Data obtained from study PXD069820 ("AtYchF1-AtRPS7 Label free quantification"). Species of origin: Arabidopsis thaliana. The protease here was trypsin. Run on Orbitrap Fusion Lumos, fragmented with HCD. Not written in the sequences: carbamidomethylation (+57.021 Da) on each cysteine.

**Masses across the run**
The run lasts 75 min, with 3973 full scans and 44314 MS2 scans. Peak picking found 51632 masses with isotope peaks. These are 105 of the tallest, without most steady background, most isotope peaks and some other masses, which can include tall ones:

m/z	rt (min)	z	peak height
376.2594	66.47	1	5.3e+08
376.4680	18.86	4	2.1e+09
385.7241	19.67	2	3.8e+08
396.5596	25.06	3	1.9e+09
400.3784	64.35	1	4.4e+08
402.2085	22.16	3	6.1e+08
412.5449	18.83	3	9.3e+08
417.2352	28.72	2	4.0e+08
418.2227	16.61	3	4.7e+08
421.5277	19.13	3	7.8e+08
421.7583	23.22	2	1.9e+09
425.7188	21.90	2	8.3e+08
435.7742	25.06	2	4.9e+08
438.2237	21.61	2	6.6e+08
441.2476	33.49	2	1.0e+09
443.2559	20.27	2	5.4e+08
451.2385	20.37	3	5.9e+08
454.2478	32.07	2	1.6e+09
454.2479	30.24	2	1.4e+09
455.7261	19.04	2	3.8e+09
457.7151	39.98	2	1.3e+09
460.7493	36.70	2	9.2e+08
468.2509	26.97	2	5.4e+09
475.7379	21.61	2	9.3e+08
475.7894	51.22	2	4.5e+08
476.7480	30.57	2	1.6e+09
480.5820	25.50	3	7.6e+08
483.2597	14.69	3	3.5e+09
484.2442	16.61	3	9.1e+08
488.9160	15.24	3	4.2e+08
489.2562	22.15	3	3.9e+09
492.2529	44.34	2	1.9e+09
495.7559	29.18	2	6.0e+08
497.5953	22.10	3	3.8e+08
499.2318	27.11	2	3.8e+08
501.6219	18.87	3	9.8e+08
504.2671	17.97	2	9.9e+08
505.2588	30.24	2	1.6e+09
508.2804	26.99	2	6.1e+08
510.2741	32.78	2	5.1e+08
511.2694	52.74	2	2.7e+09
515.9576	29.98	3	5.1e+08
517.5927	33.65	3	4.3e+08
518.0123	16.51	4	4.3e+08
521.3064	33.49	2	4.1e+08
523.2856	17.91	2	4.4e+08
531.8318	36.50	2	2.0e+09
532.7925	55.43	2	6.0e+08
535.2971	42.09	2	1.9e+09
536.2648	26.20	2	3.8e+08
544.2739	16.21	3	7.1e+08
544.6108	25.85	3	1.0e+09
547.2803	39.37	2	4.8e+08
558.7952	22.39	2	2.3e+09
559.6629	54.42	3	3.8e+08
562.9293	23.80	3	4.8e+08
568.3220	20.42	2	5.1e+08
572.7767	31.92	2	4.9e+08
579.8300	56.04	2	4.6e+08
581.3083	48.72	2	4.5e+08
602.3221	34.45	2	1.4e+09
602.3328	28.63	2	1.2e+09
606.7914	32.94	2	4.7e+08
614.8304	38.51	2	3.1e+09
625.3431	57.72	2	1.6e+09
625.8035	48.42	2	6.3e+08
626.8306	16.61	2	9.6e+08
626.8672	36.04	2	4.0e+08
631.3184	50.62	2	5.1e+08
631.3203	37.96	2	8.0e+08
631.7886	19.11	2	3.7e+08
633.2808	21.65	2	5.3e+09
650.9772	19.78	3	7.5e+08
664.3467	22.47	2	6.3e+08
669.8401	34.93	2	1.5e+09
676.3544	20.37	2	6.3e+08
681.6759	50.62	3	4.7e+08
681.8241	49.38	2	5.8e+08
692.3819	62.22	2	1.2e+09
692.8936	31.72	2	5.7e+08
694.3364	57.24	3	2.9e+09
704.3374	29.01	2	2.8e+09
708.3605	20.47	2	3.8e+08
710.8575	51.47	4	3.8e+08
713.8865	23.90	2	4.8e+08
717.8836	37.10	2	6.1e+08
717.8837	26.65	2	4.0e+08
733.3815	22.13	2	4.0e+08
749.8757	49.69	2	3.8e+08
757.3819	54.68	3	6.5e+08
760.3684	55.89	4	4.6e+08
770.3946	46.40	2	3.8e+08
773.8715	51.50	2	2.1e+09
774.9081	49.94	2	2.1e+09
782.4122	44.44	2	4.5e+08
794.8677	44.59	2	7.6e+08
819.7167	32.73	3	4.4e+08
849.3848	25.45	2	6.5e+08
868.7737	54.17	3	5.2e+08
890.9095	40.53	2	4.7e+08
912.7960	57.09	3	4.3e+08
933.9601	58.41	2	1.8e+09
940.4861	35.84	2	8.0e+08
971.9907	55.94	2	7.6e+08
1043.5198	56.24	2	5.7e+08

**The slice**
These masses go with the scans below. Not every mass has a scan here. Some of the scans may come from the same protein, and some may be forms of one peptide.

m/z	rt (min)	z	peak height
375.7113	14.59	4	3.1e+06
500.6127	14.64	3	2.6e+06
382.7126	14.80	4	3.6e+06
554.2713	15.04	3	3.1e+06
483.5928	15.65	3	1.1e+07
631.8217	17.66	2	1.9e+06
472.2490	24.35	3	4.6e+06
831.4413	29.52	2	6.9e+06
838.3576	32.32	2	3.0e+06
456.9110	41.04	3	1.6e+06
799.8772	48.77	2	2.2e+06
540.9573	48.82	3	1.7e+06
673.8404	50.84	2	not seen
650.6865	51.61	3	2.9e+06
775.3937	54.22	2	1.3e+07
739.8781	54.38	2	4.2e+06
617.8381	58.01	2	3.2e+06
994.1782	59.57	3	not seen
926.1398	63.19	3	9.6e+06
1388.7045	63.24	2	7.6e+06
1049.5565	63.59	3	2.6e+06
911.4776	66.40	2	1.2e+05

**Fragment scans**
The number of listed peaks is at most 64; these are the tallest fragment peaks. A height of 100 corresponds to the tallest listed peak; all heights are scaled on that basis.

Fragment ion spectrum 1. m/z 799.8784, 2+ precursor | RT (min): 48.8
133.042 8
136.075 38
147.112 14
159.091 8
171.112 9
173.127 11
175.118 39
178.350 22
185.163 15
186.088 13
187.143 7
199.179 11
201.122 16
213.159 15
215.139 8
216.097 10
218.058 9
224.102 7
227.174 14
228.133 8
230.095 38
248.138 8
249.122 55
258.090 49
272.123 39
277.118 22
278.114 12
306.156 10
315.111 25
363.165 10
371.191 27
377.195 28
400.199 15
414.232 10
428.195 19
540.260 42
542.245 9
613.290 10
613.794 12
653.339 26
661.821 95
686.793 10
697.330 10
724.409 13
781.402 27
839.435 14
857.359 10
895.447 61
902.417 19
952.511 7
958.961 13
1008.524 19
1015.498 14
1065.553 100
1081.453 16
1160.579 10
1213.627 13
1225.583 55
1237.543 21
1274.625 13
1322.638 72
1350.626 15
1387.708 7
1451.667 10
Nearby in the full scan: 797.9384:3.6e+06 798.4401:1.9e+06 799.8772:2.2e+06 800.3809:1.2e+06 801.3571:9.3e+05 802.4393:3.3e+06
Potential peptides:
- FEPCGLNQLYAMR	99%
Protein: Starch synthase 1, chloroplastic/amyloplastic (SS1, Q9FNF2)
Peak labels:
m/z 1065.553: y_9
m/z 661.821: y_11++
m/z 1322.638: y_11
m/z 895.447: y_7
m/z 249.122: a_2
m/z 1225.583: y_10
m/z 258.090: internal-PC
m/z 540.260: y_4
m/z 175.118: y_1
m/z 230.095: internal-PC-CO
m/z 136.075: Y immonium
m/z 377.195: y_3
m/z 781.402: y_6
m/z 653.339: y_5
m/z 315.111: internal-PCG
m/z 277.118: b_2
m/z 428.195: internal-PCGL
m/z 1008.524: y_8
m/z 613.794: y_10++ M+1
m/z 1451.667: y_12
m/z 306.156: y_2
m/z 613.290: y_10++
m/z 171.112: internal-GL
m/z 218.058: internal-CG
m/z 228.133: internal-LN
m/z 133.042: C(cam) immonium

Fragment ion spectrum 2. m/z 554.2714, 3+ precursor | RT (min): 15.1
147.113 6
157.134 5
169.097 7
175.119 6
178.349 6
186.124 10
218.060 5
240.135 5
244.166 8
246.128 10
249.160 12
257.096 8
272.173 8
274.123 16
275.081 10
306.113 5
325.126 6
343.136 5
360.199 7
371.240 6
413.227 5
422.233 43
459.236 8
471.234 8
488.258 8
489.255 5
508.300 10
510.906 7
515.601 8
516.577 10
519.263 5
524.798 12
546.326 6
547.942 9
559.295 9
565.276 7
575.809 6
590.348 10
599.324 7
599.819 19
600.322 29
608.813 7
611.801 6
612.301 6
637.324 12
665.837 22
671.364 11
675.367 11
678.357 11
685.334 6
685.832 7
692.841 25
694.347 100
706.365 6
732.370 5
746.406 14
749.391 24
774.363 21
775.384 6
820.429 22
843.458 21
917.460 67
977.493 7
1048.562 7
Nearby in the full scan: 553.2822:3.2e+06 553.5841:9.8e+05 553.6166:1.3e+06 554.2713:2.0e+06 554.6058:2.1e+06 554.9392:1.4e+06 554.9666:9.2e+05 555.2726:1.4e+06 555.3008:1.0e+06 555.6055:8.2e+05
Potential peptides:
- LCGGGGGGKPNFAQAGGR	99%
Protein: Alanine--tRNA ligase, chloroplastic/mitochondrial (EMB86, Q9FFC7)
Peak labels:
m/z 694.347: y_16++
m/z 917.460: y_9
m/z 665.837: y_15++
m/z 774.363: y_17++
m/z 274.123: b_2
m/z 637.324: y_14++
m/z 275.081: internal-CGG
m/z 516.577: y_17+++
m/z 246.128: a_2
m/z 559.295: y_6
m/z 459.236: y_9++
m/z 488.258: y_5
m/z 471.234: y_5-NH3
m/z 685.832: y_16-NH3++
m/z 608.813: y_13++
m/z 360.199: y_4
m/z 706.365: y_7
m/z 175.119: y_1

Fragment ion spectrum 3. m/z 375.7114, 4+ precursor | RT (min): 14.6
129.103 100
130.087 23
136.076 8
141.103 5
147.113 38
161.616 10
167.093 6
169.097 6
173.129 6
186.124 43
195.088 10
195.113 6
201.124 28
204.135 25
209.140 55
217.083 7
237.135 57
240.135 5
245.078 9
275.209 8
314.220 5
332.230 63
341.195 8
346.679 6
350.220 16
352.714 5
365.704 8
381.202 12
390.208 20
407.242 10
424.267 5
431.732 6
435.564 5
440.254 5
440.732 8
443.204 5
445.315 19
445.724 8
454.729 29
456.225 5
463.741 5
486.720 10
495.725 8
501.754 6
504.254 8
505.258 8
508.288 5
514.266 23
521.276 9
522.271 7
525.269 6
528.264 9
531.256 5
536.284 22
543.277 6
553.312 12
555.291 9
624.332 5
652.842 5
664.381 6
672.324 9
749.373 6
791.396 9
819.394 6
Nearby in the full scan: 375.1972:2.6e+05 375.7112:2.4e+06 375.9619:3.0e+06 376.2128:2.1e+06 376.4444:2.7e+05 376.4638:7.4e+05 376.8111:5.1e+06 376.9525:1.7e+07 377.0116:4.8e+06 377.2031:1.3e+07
Potential peptides:
- HVIGEKDEFIGKK	99%
Protein: Triosephosphate isomerase, chloroplastic (TIM, Q9SKP6)
Peak labels:
m/z 129.103: y_1-H2O
m/z 332.230: y_3
m/z 237.135: b_2
m/z 209.140: a_2
m/z 186.124: internal-GK
m/z 147.113: y_1
m/z 454.729: b_8++
m/z 130.087: y_1-NH3
m/z 536.284: b_5
m/z 390.208: b_7++
m/z 445.315: y_4
m/z 350.220: b_3
m/z 381.202: b_7-H2O++
m/z 407.242: b_4
m/z 245.078: internal-DE
m/z 528.264: b_9++
m/z 445.724: b_8-H2O++
m/z 275.209: y_2
m/z 217.083: internal-DE-CO
m/z 664.381: b_6
m/z 508.288: a_5
m/z 314.220: y_3-H2O

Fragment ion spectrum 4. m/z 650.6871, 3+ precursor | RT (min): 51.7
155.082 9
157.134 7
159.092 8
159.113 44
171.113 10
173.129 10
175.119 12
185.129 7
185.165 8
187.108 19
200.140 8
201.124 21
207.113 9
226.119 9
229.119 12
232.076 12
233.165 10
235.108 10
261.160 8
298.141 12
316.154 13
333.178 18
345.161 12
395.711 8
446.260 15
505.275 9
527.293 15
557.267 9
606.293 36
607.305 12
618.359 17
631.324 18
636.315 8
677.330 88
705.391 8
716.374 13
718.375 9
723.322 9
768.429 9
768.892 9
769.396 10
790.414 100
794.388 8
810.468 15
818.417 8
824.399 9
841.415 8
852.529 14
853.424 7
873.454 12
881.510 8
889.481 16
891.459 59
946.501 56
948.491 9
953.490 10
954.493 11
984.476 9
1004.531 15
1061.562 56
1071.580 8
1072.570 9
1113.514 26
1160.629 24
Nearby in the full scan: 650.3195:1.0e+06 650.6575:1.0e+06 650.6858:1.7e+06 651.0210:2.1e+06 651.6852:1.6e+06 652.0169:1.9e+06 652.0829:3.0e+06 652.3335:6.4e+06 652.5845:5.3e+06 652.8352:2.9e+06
Potential peptides:
- KAAYALSEGLGVIACIGEK	99%
Protein: Triosephosphate isomerase, chloroplastic (TIM, Q9SKP6)
Peak labels:
m/z 790.414: y_7
m/z 677.330: y_6
m/z 891.459: b_9
m/z 1061.562: b_11
m/z 946.501: y_9
m/z 606.293: y_5
m/z 1160.629: b_12
m/z 201.124: internal-LS
m/z 333.178: y_3
m/z 618.359: b_6
m/z 889.481: y_8
m/z 446.260: y_4
m/z 1004.531: b_10
m/z 316.154: y_3-NH3
m/z 873.454: b_9-H2O
m/z 345.161: internal-IAC
m/z 232.076: internal-AC
m/z 235.108: internal-AY
m/z 171.113: internal-GL
m/z 173.129: internal-LS-CO
m/z 505.275: b_5
m/z 207.113: internal-AY-CO
m/z 705.391: b_7
m/z 200.140: b_2
m/z 395.711: y_7++
m/z 157.134: internal-AL-CO
m/z 185.129: internal-AL

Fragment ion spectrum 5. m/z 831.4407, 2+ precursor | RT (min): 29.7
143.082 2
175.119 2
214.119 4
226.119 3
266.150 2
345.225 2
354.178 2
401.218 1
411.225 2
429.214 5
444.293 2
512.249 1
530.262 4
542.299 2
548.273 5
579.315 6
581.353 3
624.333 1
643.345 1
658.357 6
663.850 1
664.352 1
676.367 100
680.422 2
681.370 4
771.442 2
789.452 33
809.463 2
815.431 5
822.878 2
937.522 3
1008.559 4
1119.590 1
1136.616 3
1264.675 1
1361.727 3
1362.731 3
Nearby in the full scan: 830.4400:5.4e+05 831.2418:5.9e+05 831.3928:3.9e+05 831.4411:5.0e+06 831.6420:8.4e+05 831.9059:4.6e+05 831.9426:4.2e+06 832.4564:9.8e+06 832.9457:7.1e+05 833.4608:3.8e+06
Potential peptides:
- (carb)-VASPQQAQEVHVAVR	90%
Protein: Triosephosphate isomerase, chloroplastic (TIM, Q9SKP6)
Peak labels:
m/z 1008.559: y_9
m/z 681.370: y_12++
m/z 214.119: b_2
m/z 1362.731: y_12 M+1
m/z 1361.727: y_12
m/z 1136.616: y_10
m/z 937.522: y_8
m/z 581.353: y_5
m/z 345.225: y_3
m/z 809.463: y_7
m/z 143.082: b_1
m/z 175.119: y_1
m/z 444.293: y_4
m/z 680.422: y_6
m/z 624.333: y_11-NH3++
m/z 1119.590: y_10-NH3
m/z 1264.675: y_11

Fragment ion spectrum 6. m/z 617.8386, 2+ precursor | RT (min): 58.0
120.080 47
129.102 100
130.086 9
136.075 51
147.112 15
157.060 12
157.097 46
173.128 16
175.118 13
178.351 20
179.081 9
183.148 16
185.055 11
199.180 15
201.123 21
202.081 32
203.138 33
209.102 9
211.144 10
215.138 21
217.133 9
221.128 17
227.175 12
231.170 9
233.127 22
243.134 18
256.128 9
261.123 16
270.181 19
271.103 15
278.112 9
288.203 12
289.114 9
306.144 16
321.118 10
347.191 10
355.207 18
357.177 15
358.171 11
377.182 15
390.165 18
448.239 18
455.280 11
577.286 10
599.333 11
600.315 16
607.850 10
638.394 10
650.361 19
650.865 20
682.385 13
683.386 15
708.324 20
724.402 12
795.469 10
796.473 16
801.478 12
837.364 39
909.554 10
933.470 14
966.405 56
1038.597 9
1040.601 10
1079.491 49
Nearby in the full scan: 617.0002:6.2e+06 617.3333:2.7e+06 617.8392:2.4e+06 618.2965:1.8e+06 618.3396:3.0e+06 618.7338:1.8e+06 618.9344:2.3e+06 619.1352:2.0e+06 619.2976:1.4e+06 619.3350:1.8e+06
Potential peptides:
- AAYALSEGLGVIA	60%
Protein: Triosephosphate isomerase, chloroplastic (TIM, Q9SKP6), if the peptide is right
Peak labels:
m/z 136.075: Y immonium
m/z 203.138: y_2
m/z 306.144: b_3
m/z 377.182: b_4
m/z 933.470: b_10

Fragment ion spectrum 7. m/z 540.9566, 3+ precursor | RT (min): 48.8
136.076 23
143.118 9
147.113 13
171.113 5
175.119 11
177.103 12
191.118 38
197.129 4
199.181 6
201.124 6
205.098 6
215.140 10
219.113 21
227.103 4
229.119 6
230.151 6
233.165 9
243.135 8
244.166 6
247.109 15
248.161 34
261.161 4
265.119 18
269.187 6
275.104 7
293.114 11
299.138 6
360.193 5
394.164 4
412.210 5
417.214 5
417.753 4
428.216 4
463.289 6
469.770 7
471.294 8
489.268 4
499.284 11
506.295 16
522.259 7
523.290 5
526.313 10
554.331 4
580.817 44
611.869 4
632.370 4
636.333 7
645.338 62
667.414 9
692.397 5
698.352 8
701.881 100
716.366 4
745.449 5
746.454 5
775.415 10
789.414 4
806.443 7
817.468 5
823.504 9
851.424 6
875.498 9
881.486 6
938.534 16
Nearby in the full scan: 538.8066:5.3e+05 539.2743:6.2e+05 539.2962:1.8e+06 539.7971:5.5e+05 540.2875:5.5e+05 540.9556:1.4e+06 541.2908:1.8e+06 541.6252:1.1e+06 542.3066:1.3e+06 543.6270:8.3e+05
Potential peptides:
- AFLEYYYLNLRR	90%
Peak labels:
m/z 701.881: y_10++
m/z 645.338: y_9++
m/z 580.817: y_8++
m/z 191.118: a_2
m/z 136.076: Y immonium
m/z 219.113: b_2
m/z 265.119: internal-EY-CO
m/z 175.119: y_1
m/z 293.114: internal-EY
m/z 499.284: y_7++
m/z 775.415: y_11++
m/z 215.140: internal-LE-CO
m/z 233.165: internal-FL-CO
m/z 243.135: internal-LE
m/z 636.333: y_9-H2O++
m/z 275.104: internal-EY-H2O
m/z 817.468: y_6-NH3
m/z 261.161: internal-FL
m/z 417.753: y_6++

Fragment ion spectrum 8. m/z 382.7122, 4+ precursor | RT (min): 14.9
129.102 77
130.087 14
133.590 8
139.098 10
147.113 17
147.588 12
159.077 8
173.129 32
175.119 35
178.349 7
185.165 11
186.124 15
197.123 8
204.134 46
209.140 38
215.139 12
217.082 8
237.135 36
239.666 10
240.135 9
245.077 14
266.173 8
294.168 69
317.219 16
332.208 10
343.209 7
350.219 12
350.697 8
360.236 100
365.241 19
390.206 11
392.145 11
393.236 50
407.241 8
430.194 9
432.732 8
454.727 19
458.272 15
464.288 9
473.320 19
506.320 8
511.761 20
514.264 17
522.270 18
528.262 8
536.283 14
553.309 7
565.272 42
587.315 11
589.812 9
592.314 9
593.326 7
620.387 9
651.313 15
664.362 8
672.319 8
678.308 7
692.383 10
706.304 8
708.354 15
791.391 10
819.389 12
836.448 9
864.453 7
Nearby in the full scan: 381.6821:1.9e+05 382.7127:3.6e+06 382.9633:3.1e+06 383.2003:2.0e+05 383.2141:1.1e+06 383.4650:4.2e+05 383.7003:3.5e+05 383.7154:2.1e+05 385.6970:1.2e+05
Potential peptides:
- RHVIGEKDEFIGK	99%
Protein: Triosephosphate isomerase, chloroplastic (TIM, Q9SKP6)
Peak labels:
m/z 129.102: y_1-H2O
m/z 294.168: b_2
m/z 393.236: b_3
m/z 204.134: y_2
m/z 511.761: y_9++
m/z 365.241: a_3
m/z 147.113: y_1
m/z 317.219: y_3
m/z 186.124: y_2-H2O
m/z 708.354: y_6
m/z 130.087: y_1-NH3
m/z 147.588: b_2++
m/z 350.219: internal-HVI
m/z 390.206: internal-EFI
m/z 392.145: internal-DEF
m/z 692.383: b_6
m/z 430.194: internal-GEKD
m/z 464.288: y_4
m/z 836.448: y_7
m/z 266.173: a_2
m/z 506.320: b_4
m/z 197.123: b_3++
m/z 407.241: internal-HVIG
m/z 593.326: y_5

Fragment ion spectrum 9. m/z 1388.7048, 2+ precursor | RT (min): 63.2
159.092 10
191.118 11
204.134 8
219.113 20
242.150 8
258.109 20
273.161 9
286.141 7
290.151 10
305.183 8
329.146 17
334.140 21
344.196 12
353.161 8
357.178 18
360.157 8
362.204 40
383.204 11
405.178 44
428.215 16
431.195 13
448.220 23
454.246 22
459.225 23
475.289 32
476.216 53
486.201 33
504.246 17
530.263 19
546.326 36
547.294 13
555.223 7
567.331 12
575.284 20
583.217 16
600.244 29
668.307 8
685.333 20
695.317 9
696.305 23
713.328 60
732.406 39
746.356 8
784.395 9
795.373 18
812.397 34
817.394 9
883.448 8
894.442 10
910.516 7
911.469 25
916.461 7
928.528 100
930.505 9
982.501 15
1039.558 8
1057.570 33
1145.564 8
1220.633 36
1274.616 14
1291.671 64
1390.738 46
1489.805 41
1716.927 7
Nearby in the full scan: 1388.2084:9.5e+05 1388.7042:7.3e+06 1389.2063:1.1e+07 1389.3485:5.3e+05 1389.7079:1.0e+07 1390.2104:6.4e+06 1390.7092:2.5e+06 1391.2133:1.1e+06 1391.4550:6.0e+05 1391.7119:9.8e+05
Potential peptides:
- AFADAVPSWDNIVVAYEPVWAIGTGK	99%
Protein: Triosephosphate isomerase, chloroplastic (TIM, Q9SKP6)
Peak labels:
m/z 928.528: y_9
m/z 1291.671: y_12
m/z 713.328: internal-PSWDNI
m/z 476.216: b_5
m/z 1390.738: y_13
m/z 405.178: b_4
m/z 1489.805: y_14
m/z 362.204: y_4
m/z 732.406: y_7
m/z 1220.633: y_11
m/z 546.326: y_6
m/z 486.201: internal-PSWD
m/z 1057.570: y_10
m/z 475.289: y_5
m/z 600.244: internal-PSWDN
m/z 448.220: a_5
m/z 454.246: internal-PVWA
m/z 334.140: internal-FAD
m/z 219.113: b_2
m/z 575.284: b_6
m/z 258.109: internal-ADA
m/z 357.178: internal-ADAV
m/z 344.196: y_4-H2O
m/z 567.331: internal-PVWAI
m/z 191.118: a_2
m/z 290.151: b_3
m/z 159.092: W immonium
m/z 242.150: internal-AIG
m/z 1039.558: y_10-H2O
m/z 305.183: y_3
m/z 204.134: y_2
m/z 1716.927: y_16
m/z 286.141: internal-DAV
m/z 910.516: y_9-H2O

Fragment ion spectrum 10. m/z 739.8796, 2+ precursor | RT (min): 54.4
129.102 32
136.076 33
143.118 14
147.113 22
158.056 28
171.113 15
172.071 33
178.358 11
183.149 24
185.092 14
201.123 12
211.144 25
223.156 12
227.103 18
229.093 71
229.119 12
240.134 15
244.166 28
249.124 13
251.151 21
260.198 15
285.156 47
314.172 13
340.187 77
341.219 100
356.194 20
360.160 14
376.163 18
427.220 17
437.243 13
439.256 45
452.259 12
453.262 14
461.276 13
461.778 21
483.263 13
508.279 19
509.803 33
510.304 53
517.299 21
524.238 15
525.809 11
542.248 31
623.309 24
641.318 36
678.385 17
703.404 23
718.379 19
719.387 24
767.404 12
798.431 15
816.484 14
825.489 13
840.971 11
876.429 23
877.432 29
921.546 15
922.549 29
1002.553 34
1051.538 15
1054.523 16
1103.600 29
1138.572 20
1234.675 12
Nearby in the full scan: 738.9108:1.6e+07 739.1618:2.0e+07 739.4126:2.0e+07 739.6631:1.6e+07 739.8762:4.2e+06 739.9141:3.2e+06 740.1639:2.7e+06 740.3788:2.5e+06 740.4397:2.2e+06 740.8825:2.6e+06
Potential peptides:
- (carb)-GGAFTGEISVEQLK	85%
Protein: Triosephosphate isomerase, chloroplastic (TIM, Q9SKP6)
Peak labels:
m/z 229.093: b_3
m/z 1002.553: y_9
m/z 129.102: y_1-H2O
m/z 1103.600: y_10
m/z 158.056: b_2
m/z 703.404: y_6
m/z 147.113: y_1
m/z 517.299: y_4
m/z 376.163: b_4
m/z 260.198: y_2
m/z 816.484: y_7

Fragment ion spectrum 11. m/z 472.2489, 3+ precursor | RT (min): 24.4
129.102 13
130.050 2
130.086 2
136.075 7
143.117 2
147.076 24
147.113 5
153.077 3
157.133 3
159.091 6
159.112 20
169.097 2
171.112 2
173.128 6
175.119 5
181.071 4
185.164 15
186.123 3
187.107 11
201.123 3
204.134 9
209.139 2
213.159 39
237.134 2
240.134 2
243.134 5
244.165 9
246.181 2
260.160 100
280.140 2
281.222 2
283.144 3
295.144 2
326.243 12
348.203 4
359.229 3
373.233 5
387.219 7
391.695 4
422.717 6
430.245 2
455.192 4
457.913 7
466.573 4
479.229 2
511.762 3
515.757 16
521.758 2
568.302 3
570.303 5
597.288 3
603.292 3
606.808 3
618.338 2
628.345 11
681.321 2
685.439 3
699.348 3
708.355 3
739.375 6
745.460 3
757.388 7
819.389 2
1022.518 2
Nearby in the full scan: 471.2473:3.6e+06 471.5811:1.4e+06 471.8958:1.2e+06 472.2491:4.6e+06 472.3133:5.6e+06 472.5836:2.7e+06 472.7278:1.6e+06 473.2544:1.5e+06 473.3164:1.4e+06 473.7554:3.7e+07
Against scan 8, the neutral mass is about 113.09 Da lighter. Shared peaks include that scan's y_1, y_2, y_6 and y_9++. Shifted by that mass: scan 8's b_2 to 181.071 (b_1 here), b_3 to 280.140 (b_2 here).
Potential peptides:
- (carb)-HVIGEKDEFIGK	90%
Protein: Triosephosphate isomerase, chloroplastic (TIM, Q9SKP6)
Peak labels:
m/z 159.112: y_3++
m/z 129.102: y_1-H2O
m/z 187.107: y_2-NH3
m/z 204.134: y_2
m/z 147.113: y_1
m/z 466.573: p-NH3+++
m/z 181.071: b_1
m/z 708.355: y_6
m/z 511.762: y_9++
m/z 186.123: y_2-H2O
m/z 568.302: y_10++
m/z 153.077: a_1
m/z 130.086: y_1-NH3
m/z 280.140: b_2
m/z 1022.518: y_9

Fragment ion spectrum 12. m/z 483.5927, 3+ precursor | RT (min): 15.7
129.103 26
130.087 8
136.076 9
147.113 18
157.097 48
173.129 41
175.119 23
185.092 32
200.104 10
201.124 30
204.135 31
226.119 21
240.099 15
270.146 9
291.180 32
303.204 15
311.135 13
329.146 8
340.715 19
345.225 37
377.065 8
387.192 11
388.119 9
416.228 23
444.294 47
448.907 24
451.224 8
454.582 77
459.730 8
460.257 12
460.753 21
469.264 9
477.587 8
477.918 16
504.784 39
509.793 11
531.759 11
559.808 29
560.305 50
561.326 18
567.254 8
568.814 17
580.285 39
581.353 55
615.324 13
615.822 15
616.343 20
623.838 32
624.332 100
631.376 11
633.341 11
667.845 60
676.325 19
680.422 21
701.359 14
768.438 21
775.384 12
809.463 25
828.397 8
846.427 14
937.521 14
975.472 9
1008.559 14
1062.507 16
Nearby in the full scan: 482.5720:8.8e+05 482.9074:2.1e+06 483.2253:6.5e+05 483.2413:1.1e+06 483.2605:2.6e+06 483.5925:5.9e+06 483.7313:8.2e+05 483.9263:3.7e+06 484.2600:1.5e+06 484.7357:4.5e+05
Relative to scan 5, the neutral mass is about 213.11 Da lighter. Recurring here: that scan's y_1, y_3, y_4, y_5, y_6, y_7, y_8 and y_9.
Potential peptides:
- SPQQAQEVHVAVR	99%
Protein: Triosephosphate isomerase, chloroplastic (TIM, Q9SKP6)
Peak labels:
m/z 624.332: y_11-NH3++
m/z 454.582: y_12+++
m/z 581.353: y_5
m/z 560.305: y_10-NH3++
m/z 157.097: a_2
m/z 444.294: y_4
m/z 504.784: y_9++
m/z 345.225: y_3
m/z 291.180: y_5++
m/z 185.092: b_2
m/z 623.838: y_11-H2O++
m/z 559.808: y_10-H2O++
m/z 809.463: y_7
m/z 175.119: y_1
m/z 680.422: y_6
m/z 460.753: y_8-NH3++
m/z 226.119: internal-PQ
m/z 340.715: y_6++
m/z 568.814: y_10++
m/z 477.918: p-NH3+++
m/z 1008.559: y_9
m/z 937.521: y_8
m/z 311.135: internal-AQE-H2O
m/z 460.257: y_8-H2O++
m/z 200.104: internal-QA
m/z 469.264: y_8++
m/z 329.146: internal-AQE
m/z 477.587: p-H2O+++

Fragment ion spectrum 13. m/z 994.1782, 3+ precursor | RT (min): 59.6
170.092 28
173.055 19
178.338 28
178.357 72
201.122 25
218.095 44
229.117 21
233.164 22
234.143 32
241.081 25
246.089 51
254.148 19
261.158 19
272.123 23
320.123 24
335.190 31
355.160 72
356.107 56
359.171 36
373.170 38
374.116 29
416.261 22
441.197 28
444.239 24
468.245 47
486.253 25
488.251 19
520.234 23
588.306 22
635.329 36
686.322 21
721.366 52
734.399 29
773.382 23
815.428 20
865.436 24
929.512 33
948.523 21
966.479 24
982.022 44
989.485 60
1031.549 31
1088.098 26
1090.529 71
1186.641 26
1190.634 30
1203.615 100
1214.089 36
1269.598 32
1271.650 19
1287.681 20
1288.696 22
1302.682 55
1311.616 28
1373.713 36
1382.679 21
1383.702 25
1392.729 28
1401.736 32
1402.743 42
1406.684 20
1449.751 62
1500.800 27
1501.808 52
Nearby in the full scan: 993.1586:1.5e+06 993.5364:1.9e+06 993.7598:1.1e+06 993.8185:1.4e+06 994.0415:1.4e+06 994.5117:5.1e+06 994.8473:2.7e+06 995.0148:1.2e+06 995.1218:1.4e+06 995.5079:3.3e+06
Potential peptides:
- EEDIDGFLVGGASLKGPEFATIVNSVTSK	90%
Protein: Triosephosphate isomerase, chloroplastic (TIM, Q9SKP6)
Peak labels:
m/z 1449.751: y_14
m/z 356.107: b_3-H2O
m/z 982.022: y_20++
m/z 635.329: y_6
m/z 234.143: y_2
m/z 335.190: y_3
m/z 1031.549: y_21++
m/z 734.399: y_7
m/z 374.116: b_3
m/z 1392.729: y_13
m/z 1088.098: y_22++
m/z 241.081: b_2-H2O
m/z 320.123: internal-DGF
m/z 948.523: y_9

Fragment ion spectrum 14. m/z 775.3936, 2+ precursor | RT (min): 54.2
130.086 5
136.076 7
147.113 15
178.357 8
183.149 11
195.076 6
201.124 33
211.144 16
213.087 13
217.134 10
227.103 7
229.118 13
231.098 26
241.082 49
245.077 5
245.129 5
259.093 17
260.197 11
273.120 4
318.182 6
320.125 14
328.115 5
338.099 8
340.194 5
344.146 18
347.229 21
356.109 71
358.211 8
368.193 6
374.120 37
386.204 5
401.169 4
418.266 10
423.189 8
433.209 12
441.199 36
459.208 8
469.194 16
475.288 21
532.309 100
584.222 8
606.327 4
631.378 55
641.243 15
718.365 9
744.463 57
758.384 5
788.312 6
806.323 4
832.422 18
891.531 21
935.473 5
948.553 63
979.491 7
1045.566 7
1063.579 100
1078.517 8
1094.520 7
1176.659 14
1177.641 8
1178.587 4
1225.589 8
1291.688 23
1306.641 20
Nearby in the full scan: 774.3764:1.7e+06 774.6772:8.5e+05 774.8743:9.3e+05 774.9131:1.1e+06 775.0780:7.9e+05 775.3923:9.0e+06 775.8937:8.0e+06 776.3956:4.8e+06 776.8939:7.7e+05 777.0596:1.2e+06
Potential peptides:
- EEDIDGFLVGGASLK	99%
Protein: Triosephosphate isomerase, chloroplastic (TIM, Q9SKP6)
Peak labels:
m/z 532.309: y_6
m/z 1063.579: y_11
m/z 356.109: b_3-H2O
m/z 948.553: y_10
m/z 744.463: y_8
m/z 631.378: y_7
m/z 241.082: b_2-H2O
m/z 374.120: b_3
m/z 201.124: internal-SL
m/z 231.098: a_2
m/z 1291.688: y_13
m/z 347.229: y_3
m/z 475.288: y_5
m/z 891.531: y_9
m/z 344.146: internal-DID
m/z 259.093: b_2
m/z 469.194: b_4-H2O
m/z 147.113: y_1
m/z 641.243: b_6-H2O
m/z 1176.659: y_12
m/z 320.125: internal-DGF
m/z 229.118: internal-DI
m/z 433.209: internal-IDGF
m/z 260.197: y_2
m/z 418.266: y_4
m/z 584.222: b_5-H2O
m/z 1045.566: y_11-H2O
m/z 788.312: b_7-H2O
m/z 318.182: internal-GFL
m/z 245.077: internal-ED
m/z 130.086: y_1-NH3
m/z 273.120: internal-GGAS
m/z 401.169: internal-DIDG
m/z 806.323: b_7

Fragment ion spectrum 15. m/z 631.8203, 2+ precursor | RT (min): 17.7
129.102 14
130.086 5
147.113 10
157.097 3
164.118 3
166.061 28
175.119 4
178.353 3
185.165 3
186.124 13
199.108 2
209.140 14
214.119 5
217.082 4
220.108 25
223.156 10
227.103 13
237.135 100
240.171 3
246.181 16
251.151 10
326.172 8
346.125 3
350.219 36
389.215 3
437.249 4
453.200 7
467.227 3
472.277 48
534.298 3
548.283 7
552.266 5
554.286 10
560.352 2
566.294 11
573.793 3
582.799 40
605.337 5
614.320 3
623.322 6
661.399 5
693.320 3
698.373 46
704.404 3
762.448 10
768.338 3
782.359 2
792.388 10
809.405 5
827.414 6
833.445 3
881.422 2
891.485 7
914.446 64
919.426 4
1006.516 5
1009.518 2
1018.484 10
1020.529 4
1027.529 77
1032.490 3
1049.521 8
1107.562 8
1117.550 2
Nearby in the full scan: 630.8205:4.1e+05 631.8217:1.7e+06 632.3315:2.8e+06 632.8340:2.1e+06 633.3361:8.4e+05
Potential peptides:
- NVSEEVASK(carb)TR	35%
Protein: Triosephosphate isomerase, chloroplastic (TIM, Q9SKP6), if the peptide is right
Peak labels:
m/z 186.124: a_2
m/z 1049.521: y_9
m/z 214.119: b_2
m/z 605.337: y_5
m/z 175.119: y_1
m/z 1032.490: y_9-NH3
m/z 704.404: y_6
m/z 833.445: y_7
m/z 534.298: y_4

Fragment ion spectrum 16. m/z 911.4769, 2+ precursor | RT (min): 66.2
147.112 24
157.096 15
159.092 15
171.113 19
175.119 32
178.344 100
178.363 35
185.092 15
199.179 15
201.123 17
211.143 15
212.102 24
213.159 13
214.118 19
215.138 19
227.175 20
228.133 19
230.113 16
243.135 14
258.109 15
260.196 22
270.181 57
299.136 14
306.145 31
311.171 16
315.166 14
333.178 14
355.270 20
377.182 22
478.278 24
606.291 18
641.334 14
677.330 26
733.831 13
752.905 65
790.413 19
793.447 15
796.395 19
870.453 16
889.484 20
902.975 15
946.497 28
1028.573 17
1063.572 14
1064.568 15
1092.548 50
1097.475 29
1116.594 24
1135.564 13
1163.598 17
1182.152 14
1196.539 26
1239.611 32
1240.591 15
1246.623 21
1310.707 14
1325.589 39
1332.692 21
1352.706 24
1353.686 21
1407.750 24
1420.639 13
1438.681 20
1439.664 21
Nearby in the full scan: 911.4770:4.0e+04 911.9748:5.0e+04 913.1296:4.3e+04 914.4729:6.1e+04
Against scan 4, the neutral mass is about 128.10 Da lighter. Recurring here: scan 4's y_3, y_5, y_6, y_7, y_8 and y_9. Moved by the same mass: that scan's b_5 to 377.182 (b_4 here).
Potential peptides:
- AAYALSEGLGVIACIGEK	99%
Protein: Triosephosphate isomerase, chloroplastic (TIM, Q9SKP6)
Peak labels:
m/z 306.145: b_3
m/z 946.497: y_9
m/z 677.330: y_6
m/z 1116.594: y_11
m/z 147.112: y_1
m/z 377.182: b_4
m/z 1332.692: y_13
m/z 889.484: y_8
m/z 790.413: y_7
m/z 606.291: y_5
m/z 902.975: p-NH3++
m/z 333.178: y_3
m/z 315.166: y_3-H2O

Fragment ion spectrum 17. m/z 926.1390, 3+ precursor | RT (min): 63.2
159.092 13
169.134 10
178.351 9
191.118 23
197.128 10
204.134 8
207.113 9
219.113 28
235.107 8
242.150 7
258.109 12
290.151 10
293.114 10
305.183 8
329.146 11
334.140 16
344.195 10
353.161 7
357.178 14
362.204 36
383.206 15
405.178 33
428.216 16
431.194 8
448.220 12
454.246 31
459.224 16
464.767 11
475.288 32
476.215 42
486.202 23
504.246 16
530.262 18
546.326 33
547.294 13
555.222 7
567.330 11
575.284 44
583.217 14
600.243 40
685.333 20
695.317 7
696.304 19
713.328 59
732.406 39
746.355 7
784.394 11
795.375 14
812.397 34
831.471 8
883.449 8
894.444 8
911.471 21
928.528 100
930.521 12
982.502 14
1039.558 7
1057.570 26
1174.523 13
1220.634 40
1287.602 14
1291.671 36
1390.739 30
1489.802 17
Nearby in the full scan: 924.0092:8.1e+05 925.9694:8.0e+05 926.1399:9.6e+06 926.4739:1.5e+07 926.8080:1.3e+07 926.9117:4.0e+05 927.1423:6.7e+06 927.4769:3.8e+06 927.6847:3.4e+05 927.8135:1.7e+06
The same neutral mass as scan 9, at another charge and at about the same time. Recurring here: that scan's y_6, y_7, y_9, y_10, y_11, y_12, y_13 and y_14.
Potential peptides:
- AFADAVPSWDNIVVAYEPVWAIGTGK	99%
Protein: Triosephosphate isomerase, chloroplastic (TIM, Q9SKP6)
Peak labels:
m/z 928.528: y_9
m/z 713.328: internal-PSWDNI
m/z 575.284: b_6
m/z 476.215: b_5
m/z 600.243: internal-PSWDN
m/z 1220.634: y_11
m/z 732.406: y_7
m/z 1291.671: y_12
m/z 362.204: y_4
m/z 405.178: b_4
m/z 546.326: y_6
m/z 475.288: y_5
m/z 454.246: internal-PVWA
m/z 1390.739: y_13
m/z 219.113: b_2
m/z 1057.570: y_10
m/z 486.202: internal-PSWD
m/z 191.118: a_2
m/z 1489.802: y_14
m/z 334.140: internal-FAD
m/z 383.206: internal-PVW
m/z 357.178: internal-ADAV
m/z 1287.602: b_12
m/z 1174.523: b_11
m/z 159.092: W immonium
m/z 258.109: internal-ADA
m/z 448.220: a_5
m/z 567.330: internal-PVWAI
m/z 464.767: y_9++
m/z 197.128: internal-VP
m/z 290.151: b_3
m/z 169.134: internal-VP-CO
m/z 344.195: y_4-H2O
m/z 293.114: internal-YE
m/z 207.113: internal-AY-CO
m/z 305.183: y_3
m/z 831.471: y_8
m/z 204.134: y_2
m/z 235.107: internal-AY
m/z 1039.558: y_10-H2O
m/z 242.150: internal-AIG

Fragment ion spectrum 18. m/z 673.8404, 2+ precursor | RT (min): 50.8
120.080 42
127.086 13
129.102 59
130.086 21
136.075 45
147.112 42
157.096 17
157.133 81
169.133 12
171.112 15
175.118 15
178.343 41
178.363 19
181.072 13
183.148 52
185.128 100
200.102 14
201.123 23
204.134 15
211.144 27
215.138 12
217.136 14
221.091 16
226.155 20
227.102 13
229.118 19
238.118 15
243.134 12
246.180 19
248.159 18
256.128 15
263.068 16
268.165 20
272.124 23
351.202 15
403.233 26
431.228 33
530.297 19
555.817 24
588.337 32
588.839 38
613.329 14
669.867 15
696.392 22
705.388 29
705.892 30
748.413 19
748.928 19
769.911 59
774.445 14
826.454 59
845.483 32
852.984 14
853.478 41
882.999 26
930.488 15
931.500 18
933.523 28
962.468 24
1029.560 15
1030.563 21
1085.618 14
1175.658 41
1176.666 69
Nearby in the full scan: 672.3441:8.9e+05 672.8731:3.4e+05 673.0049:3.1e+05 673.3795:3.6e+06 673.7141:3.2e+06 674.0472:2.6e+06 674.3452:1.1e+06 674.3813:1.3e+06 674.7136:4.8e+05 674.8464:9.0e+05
Potential peptides:
- (carb)-IDISGQNSWVGK	40%
Protein: Triosephosphate isomerase, chloroplastic (TIM, Q9SKP6), if the peptide is right
Peak labels:
m/z 129.102: a_1
m/z 147.112: y_1
m/z 962.468: y_9
m/z 272.124: b_2
m/z 130.086: y_1-NH3
m/z 157.096: b_1
m/z 204.134: y_2

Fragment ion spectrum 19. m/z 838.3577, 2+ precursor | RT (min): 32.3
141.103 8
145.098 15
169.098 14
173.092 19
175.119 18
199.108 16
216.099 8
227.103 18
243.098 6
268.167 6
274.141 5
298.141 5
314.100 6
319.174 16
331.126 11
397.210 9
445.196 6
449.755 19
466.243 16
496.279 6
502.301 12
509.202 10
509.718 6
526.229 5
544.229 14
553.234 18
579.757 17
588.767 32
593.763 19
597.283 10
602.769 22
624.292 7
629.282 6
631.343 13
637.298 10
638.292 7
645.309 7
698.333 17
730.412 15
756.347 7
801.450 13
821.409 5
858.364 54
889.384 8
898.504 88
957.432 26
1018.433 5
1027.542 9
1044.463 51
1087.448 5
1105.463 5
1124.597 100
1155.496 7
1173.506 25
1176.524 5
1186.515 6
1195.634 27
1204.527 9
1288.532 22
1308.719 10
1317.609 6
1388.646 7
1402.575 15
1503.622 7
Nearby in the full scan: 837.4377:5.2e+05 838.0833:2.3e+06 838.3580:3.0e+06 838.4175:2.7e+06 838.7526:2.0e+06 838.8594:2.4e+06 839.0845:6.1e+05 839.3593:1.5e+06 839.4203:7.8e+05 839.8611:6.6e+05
Potential peptides:
- TATNDESVCTMFGSR	99%
Protein: Glutamate decarboxylase 2 (GAD2, Q42472)
Peak labels:
m/z 858.364: y_7
m/z 1044.463: y_9
m/z 957.432: y_8
m/z 1173.506: y_10
m/z 1288.532: y_11
m/z 173.092: b_2
m/z 175.119: y_1
m/z 698.333: y_6
m/z 319.174: y_3
m/z 466.243: y_4
m/z 145.098: a_2
m/z 1402.575: y_12
m/z 331.126: internal-TND
m/z 597.283: y_5
m/z 1503.622: y_13
m/z 1155.496: y_10-H2O
m/z 274.141: b_3

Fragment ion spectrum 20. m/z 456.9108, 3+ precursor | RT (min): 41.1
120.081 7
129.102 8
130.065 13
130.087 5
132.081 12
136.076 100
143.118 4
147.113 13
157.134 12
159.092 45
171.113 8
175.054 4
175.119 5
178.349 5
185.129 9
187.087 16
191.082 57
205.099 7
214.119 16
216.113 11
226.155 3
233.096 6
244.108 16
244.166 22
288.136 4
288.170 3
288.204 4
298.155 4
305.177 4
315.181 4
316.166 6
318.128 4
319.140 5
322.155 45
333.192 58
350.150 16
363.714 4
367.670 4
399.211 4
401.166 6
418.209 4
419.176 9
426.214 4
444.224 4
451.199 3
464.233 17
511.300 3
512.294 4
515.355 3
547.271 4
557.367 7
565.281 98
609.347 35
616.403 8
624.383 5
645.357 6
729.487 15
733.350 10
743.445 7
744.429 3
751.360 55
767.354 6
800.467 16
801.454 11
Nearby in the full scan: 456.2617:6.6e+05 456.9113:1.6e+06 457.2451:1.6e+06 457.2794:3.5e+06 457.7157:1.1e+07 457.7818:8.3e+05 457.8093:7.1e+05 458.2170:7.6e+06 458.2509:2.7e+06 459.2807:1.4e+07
Potential peptides:
- GWVGFNVPISHR	99%
Protein: Starch synthase 1, chloroplastic/amyloplastic (SS1, Q9FNF2)
Peak labels:
m/z 159.092: W immonium
m/z 609.347: y_5
m/z 244.108: b_2
m/z 216.113: a_2
m/z 120.081: F immonium
m/z 175.119: y_1
m/z 315.181: a_3
m/z 399.211: y_3
m/z 305.177: y_5++
m/z 547.271: b_5
m/z 512.294: y_4

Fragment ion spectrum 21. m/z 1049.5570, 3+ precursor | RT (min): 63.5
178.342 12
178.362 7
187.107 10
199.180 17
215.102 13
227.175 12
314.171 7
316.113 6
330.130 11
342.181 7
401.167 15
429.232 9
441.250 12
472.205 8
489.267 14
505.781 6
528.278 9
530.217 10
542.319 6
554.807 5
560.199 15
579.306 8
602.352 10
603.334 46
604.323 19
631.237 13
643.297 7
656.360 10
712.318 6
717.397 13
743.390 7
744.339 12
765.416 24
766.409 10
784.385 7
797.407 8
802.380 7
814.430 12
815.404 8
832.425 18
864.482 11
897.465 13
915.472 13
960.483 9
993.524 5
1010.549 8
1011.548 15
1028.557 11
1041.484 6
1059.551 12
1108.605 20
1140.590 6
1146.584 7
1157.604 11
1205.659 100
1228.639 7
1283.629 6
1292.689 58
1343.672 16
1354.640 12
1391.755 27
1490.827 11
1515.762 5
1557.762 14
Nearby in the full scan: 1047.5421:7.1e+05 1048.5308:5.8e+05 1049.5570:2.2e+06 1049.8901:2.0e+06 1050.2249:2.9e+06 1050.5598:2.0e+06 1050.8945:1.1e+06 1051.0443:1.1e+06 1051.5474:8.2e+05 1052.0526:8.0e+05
Potential peptides:
- LISDLNSATLEADVDVVVSPPFVYIDQVK	99%
Protein: Triosephosphate isomerase, chloroplastic (TIM, Q9SKP6)
Peak labels:
m/z 1205.659: y_10
m/z 1292.689: y_11
m/z 603.334: y_10++
m/z 1391.755: y_12
m/z 765.416: y_6
m/z 1108.605: y_9
m/z 199.180: a_2
m/z 1343.672: b_13
m/z 401.167: internal-ADVD
m/z 1011.548: y_8
m/z 489.267: y_4
m/z 1557.762: b_15
m/z 717.397: internal-PPFVYI
m/z 215.102: internal-DV
m/z 915.472: b_9
m/z 897.465: b_9-H2O
m/z 814.430: b_8
m/z 441.250: internal-PPFV
m/z 227.175: b_2
m/z 1157.604: b_11
m/z 1490.827: y_13
m/z 330.130: internal-DVD
m/z 1028.557: b_10
m/z 864.482: y_7
m/z 602.352: y_5
m/z 187.107: internal-VS
m/z 656.360: b_6
m/z 429.232: b_4
m/z 797.407: b_8-NH3
m/z 1010.549: b_10-H2O
m/z 314.171: internal-LEA
m/z 1228.639: b_12
m/z 743.390: b_7
m/z 342.181: internal-PPF
m/z 542.319: b_5
m/z 1140.590: b_11-NH3
m/z 316.113: internal-EAD
m/z 554.807: y_9++

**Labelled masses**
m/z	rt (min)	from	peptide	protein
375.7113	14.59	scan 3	HVIGEKDEFIGKK	TIM
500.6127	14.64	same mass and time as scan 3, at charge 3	HVIGEKDEFIGKK	TIM
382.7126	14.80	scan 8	RHVIGEKDEFIGK	TIM
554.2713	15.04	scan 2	LCGGGGGGKPNFAQAGGR	EMB86
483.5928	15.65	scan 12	SPQQAQEVHVAVR	TIM
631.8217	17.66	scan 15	NVSEEVASK(carb)TR (only a guess)	TIM, if the peptide is right
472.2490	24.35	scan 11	(carb)-HVIGEKDEFIGK	TIM
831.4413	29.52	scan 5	(carb)-VASPQQAQEVHVAVR	TIM
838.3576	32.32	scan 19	TATNDESVCTMFGSR	GAD2
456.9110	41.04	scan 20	GWVGFNVPISHR	SS1
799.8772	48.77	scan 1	FEPCGLNQLYAMR	SS1
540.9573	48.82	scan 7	AFLEYYYLNLRR	-
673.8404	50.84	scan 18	(carb)-IDISGQNSWVGK (only a guess)	TIM, if the peptide is right
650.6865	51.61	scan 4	KAAYALSEGLGVIACIGEK	TIM
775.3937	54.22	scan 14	EEDIDGFLVGGASLK	TIM
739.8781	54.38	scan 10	(carb)-GGAFTGEISVEQLK	TIM
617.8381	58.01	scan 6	AAYALSEGLGVIA (uncertain)	TIM, if the peptide is right
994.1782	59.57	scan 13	EEDIDGFLVGGASLKGPEFATIVNSVTSK	TIM
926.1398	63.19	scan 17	AFADAVPSWDNIVVAYEPVWAIGTGK	TIM
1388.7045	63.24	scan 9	AFADAVPSWDNIVVAYEPVWAIGTGK	TIM
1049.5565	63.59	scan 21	LISDLNSATLEADVDVVVSPPFVYIDQVK	TIM
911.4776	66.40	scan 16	AAYALSEGLGVIACIGEK	TIM

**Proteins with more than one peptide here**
- Scans 1 and 20: 2 peptides of Starch synthase 1, chloroplastic/amyloplastic (SS1, Q9FNF2). These scans cover residues 517-528 and 542-554 of its 652 residues.
- Scans 3, 4, 5, 8, 9, 10, 11, 12, 13, 14, 16, 17 and 21: 12 peptides of Triosephosphate isomerase, chloroplastic (TIM, Q9SKP6). These scans cover residues 84-112, 131-144, 159-190, 209-249 and 283-311 of its 315 residues. Scans 6, 15 and 18 may belong here too.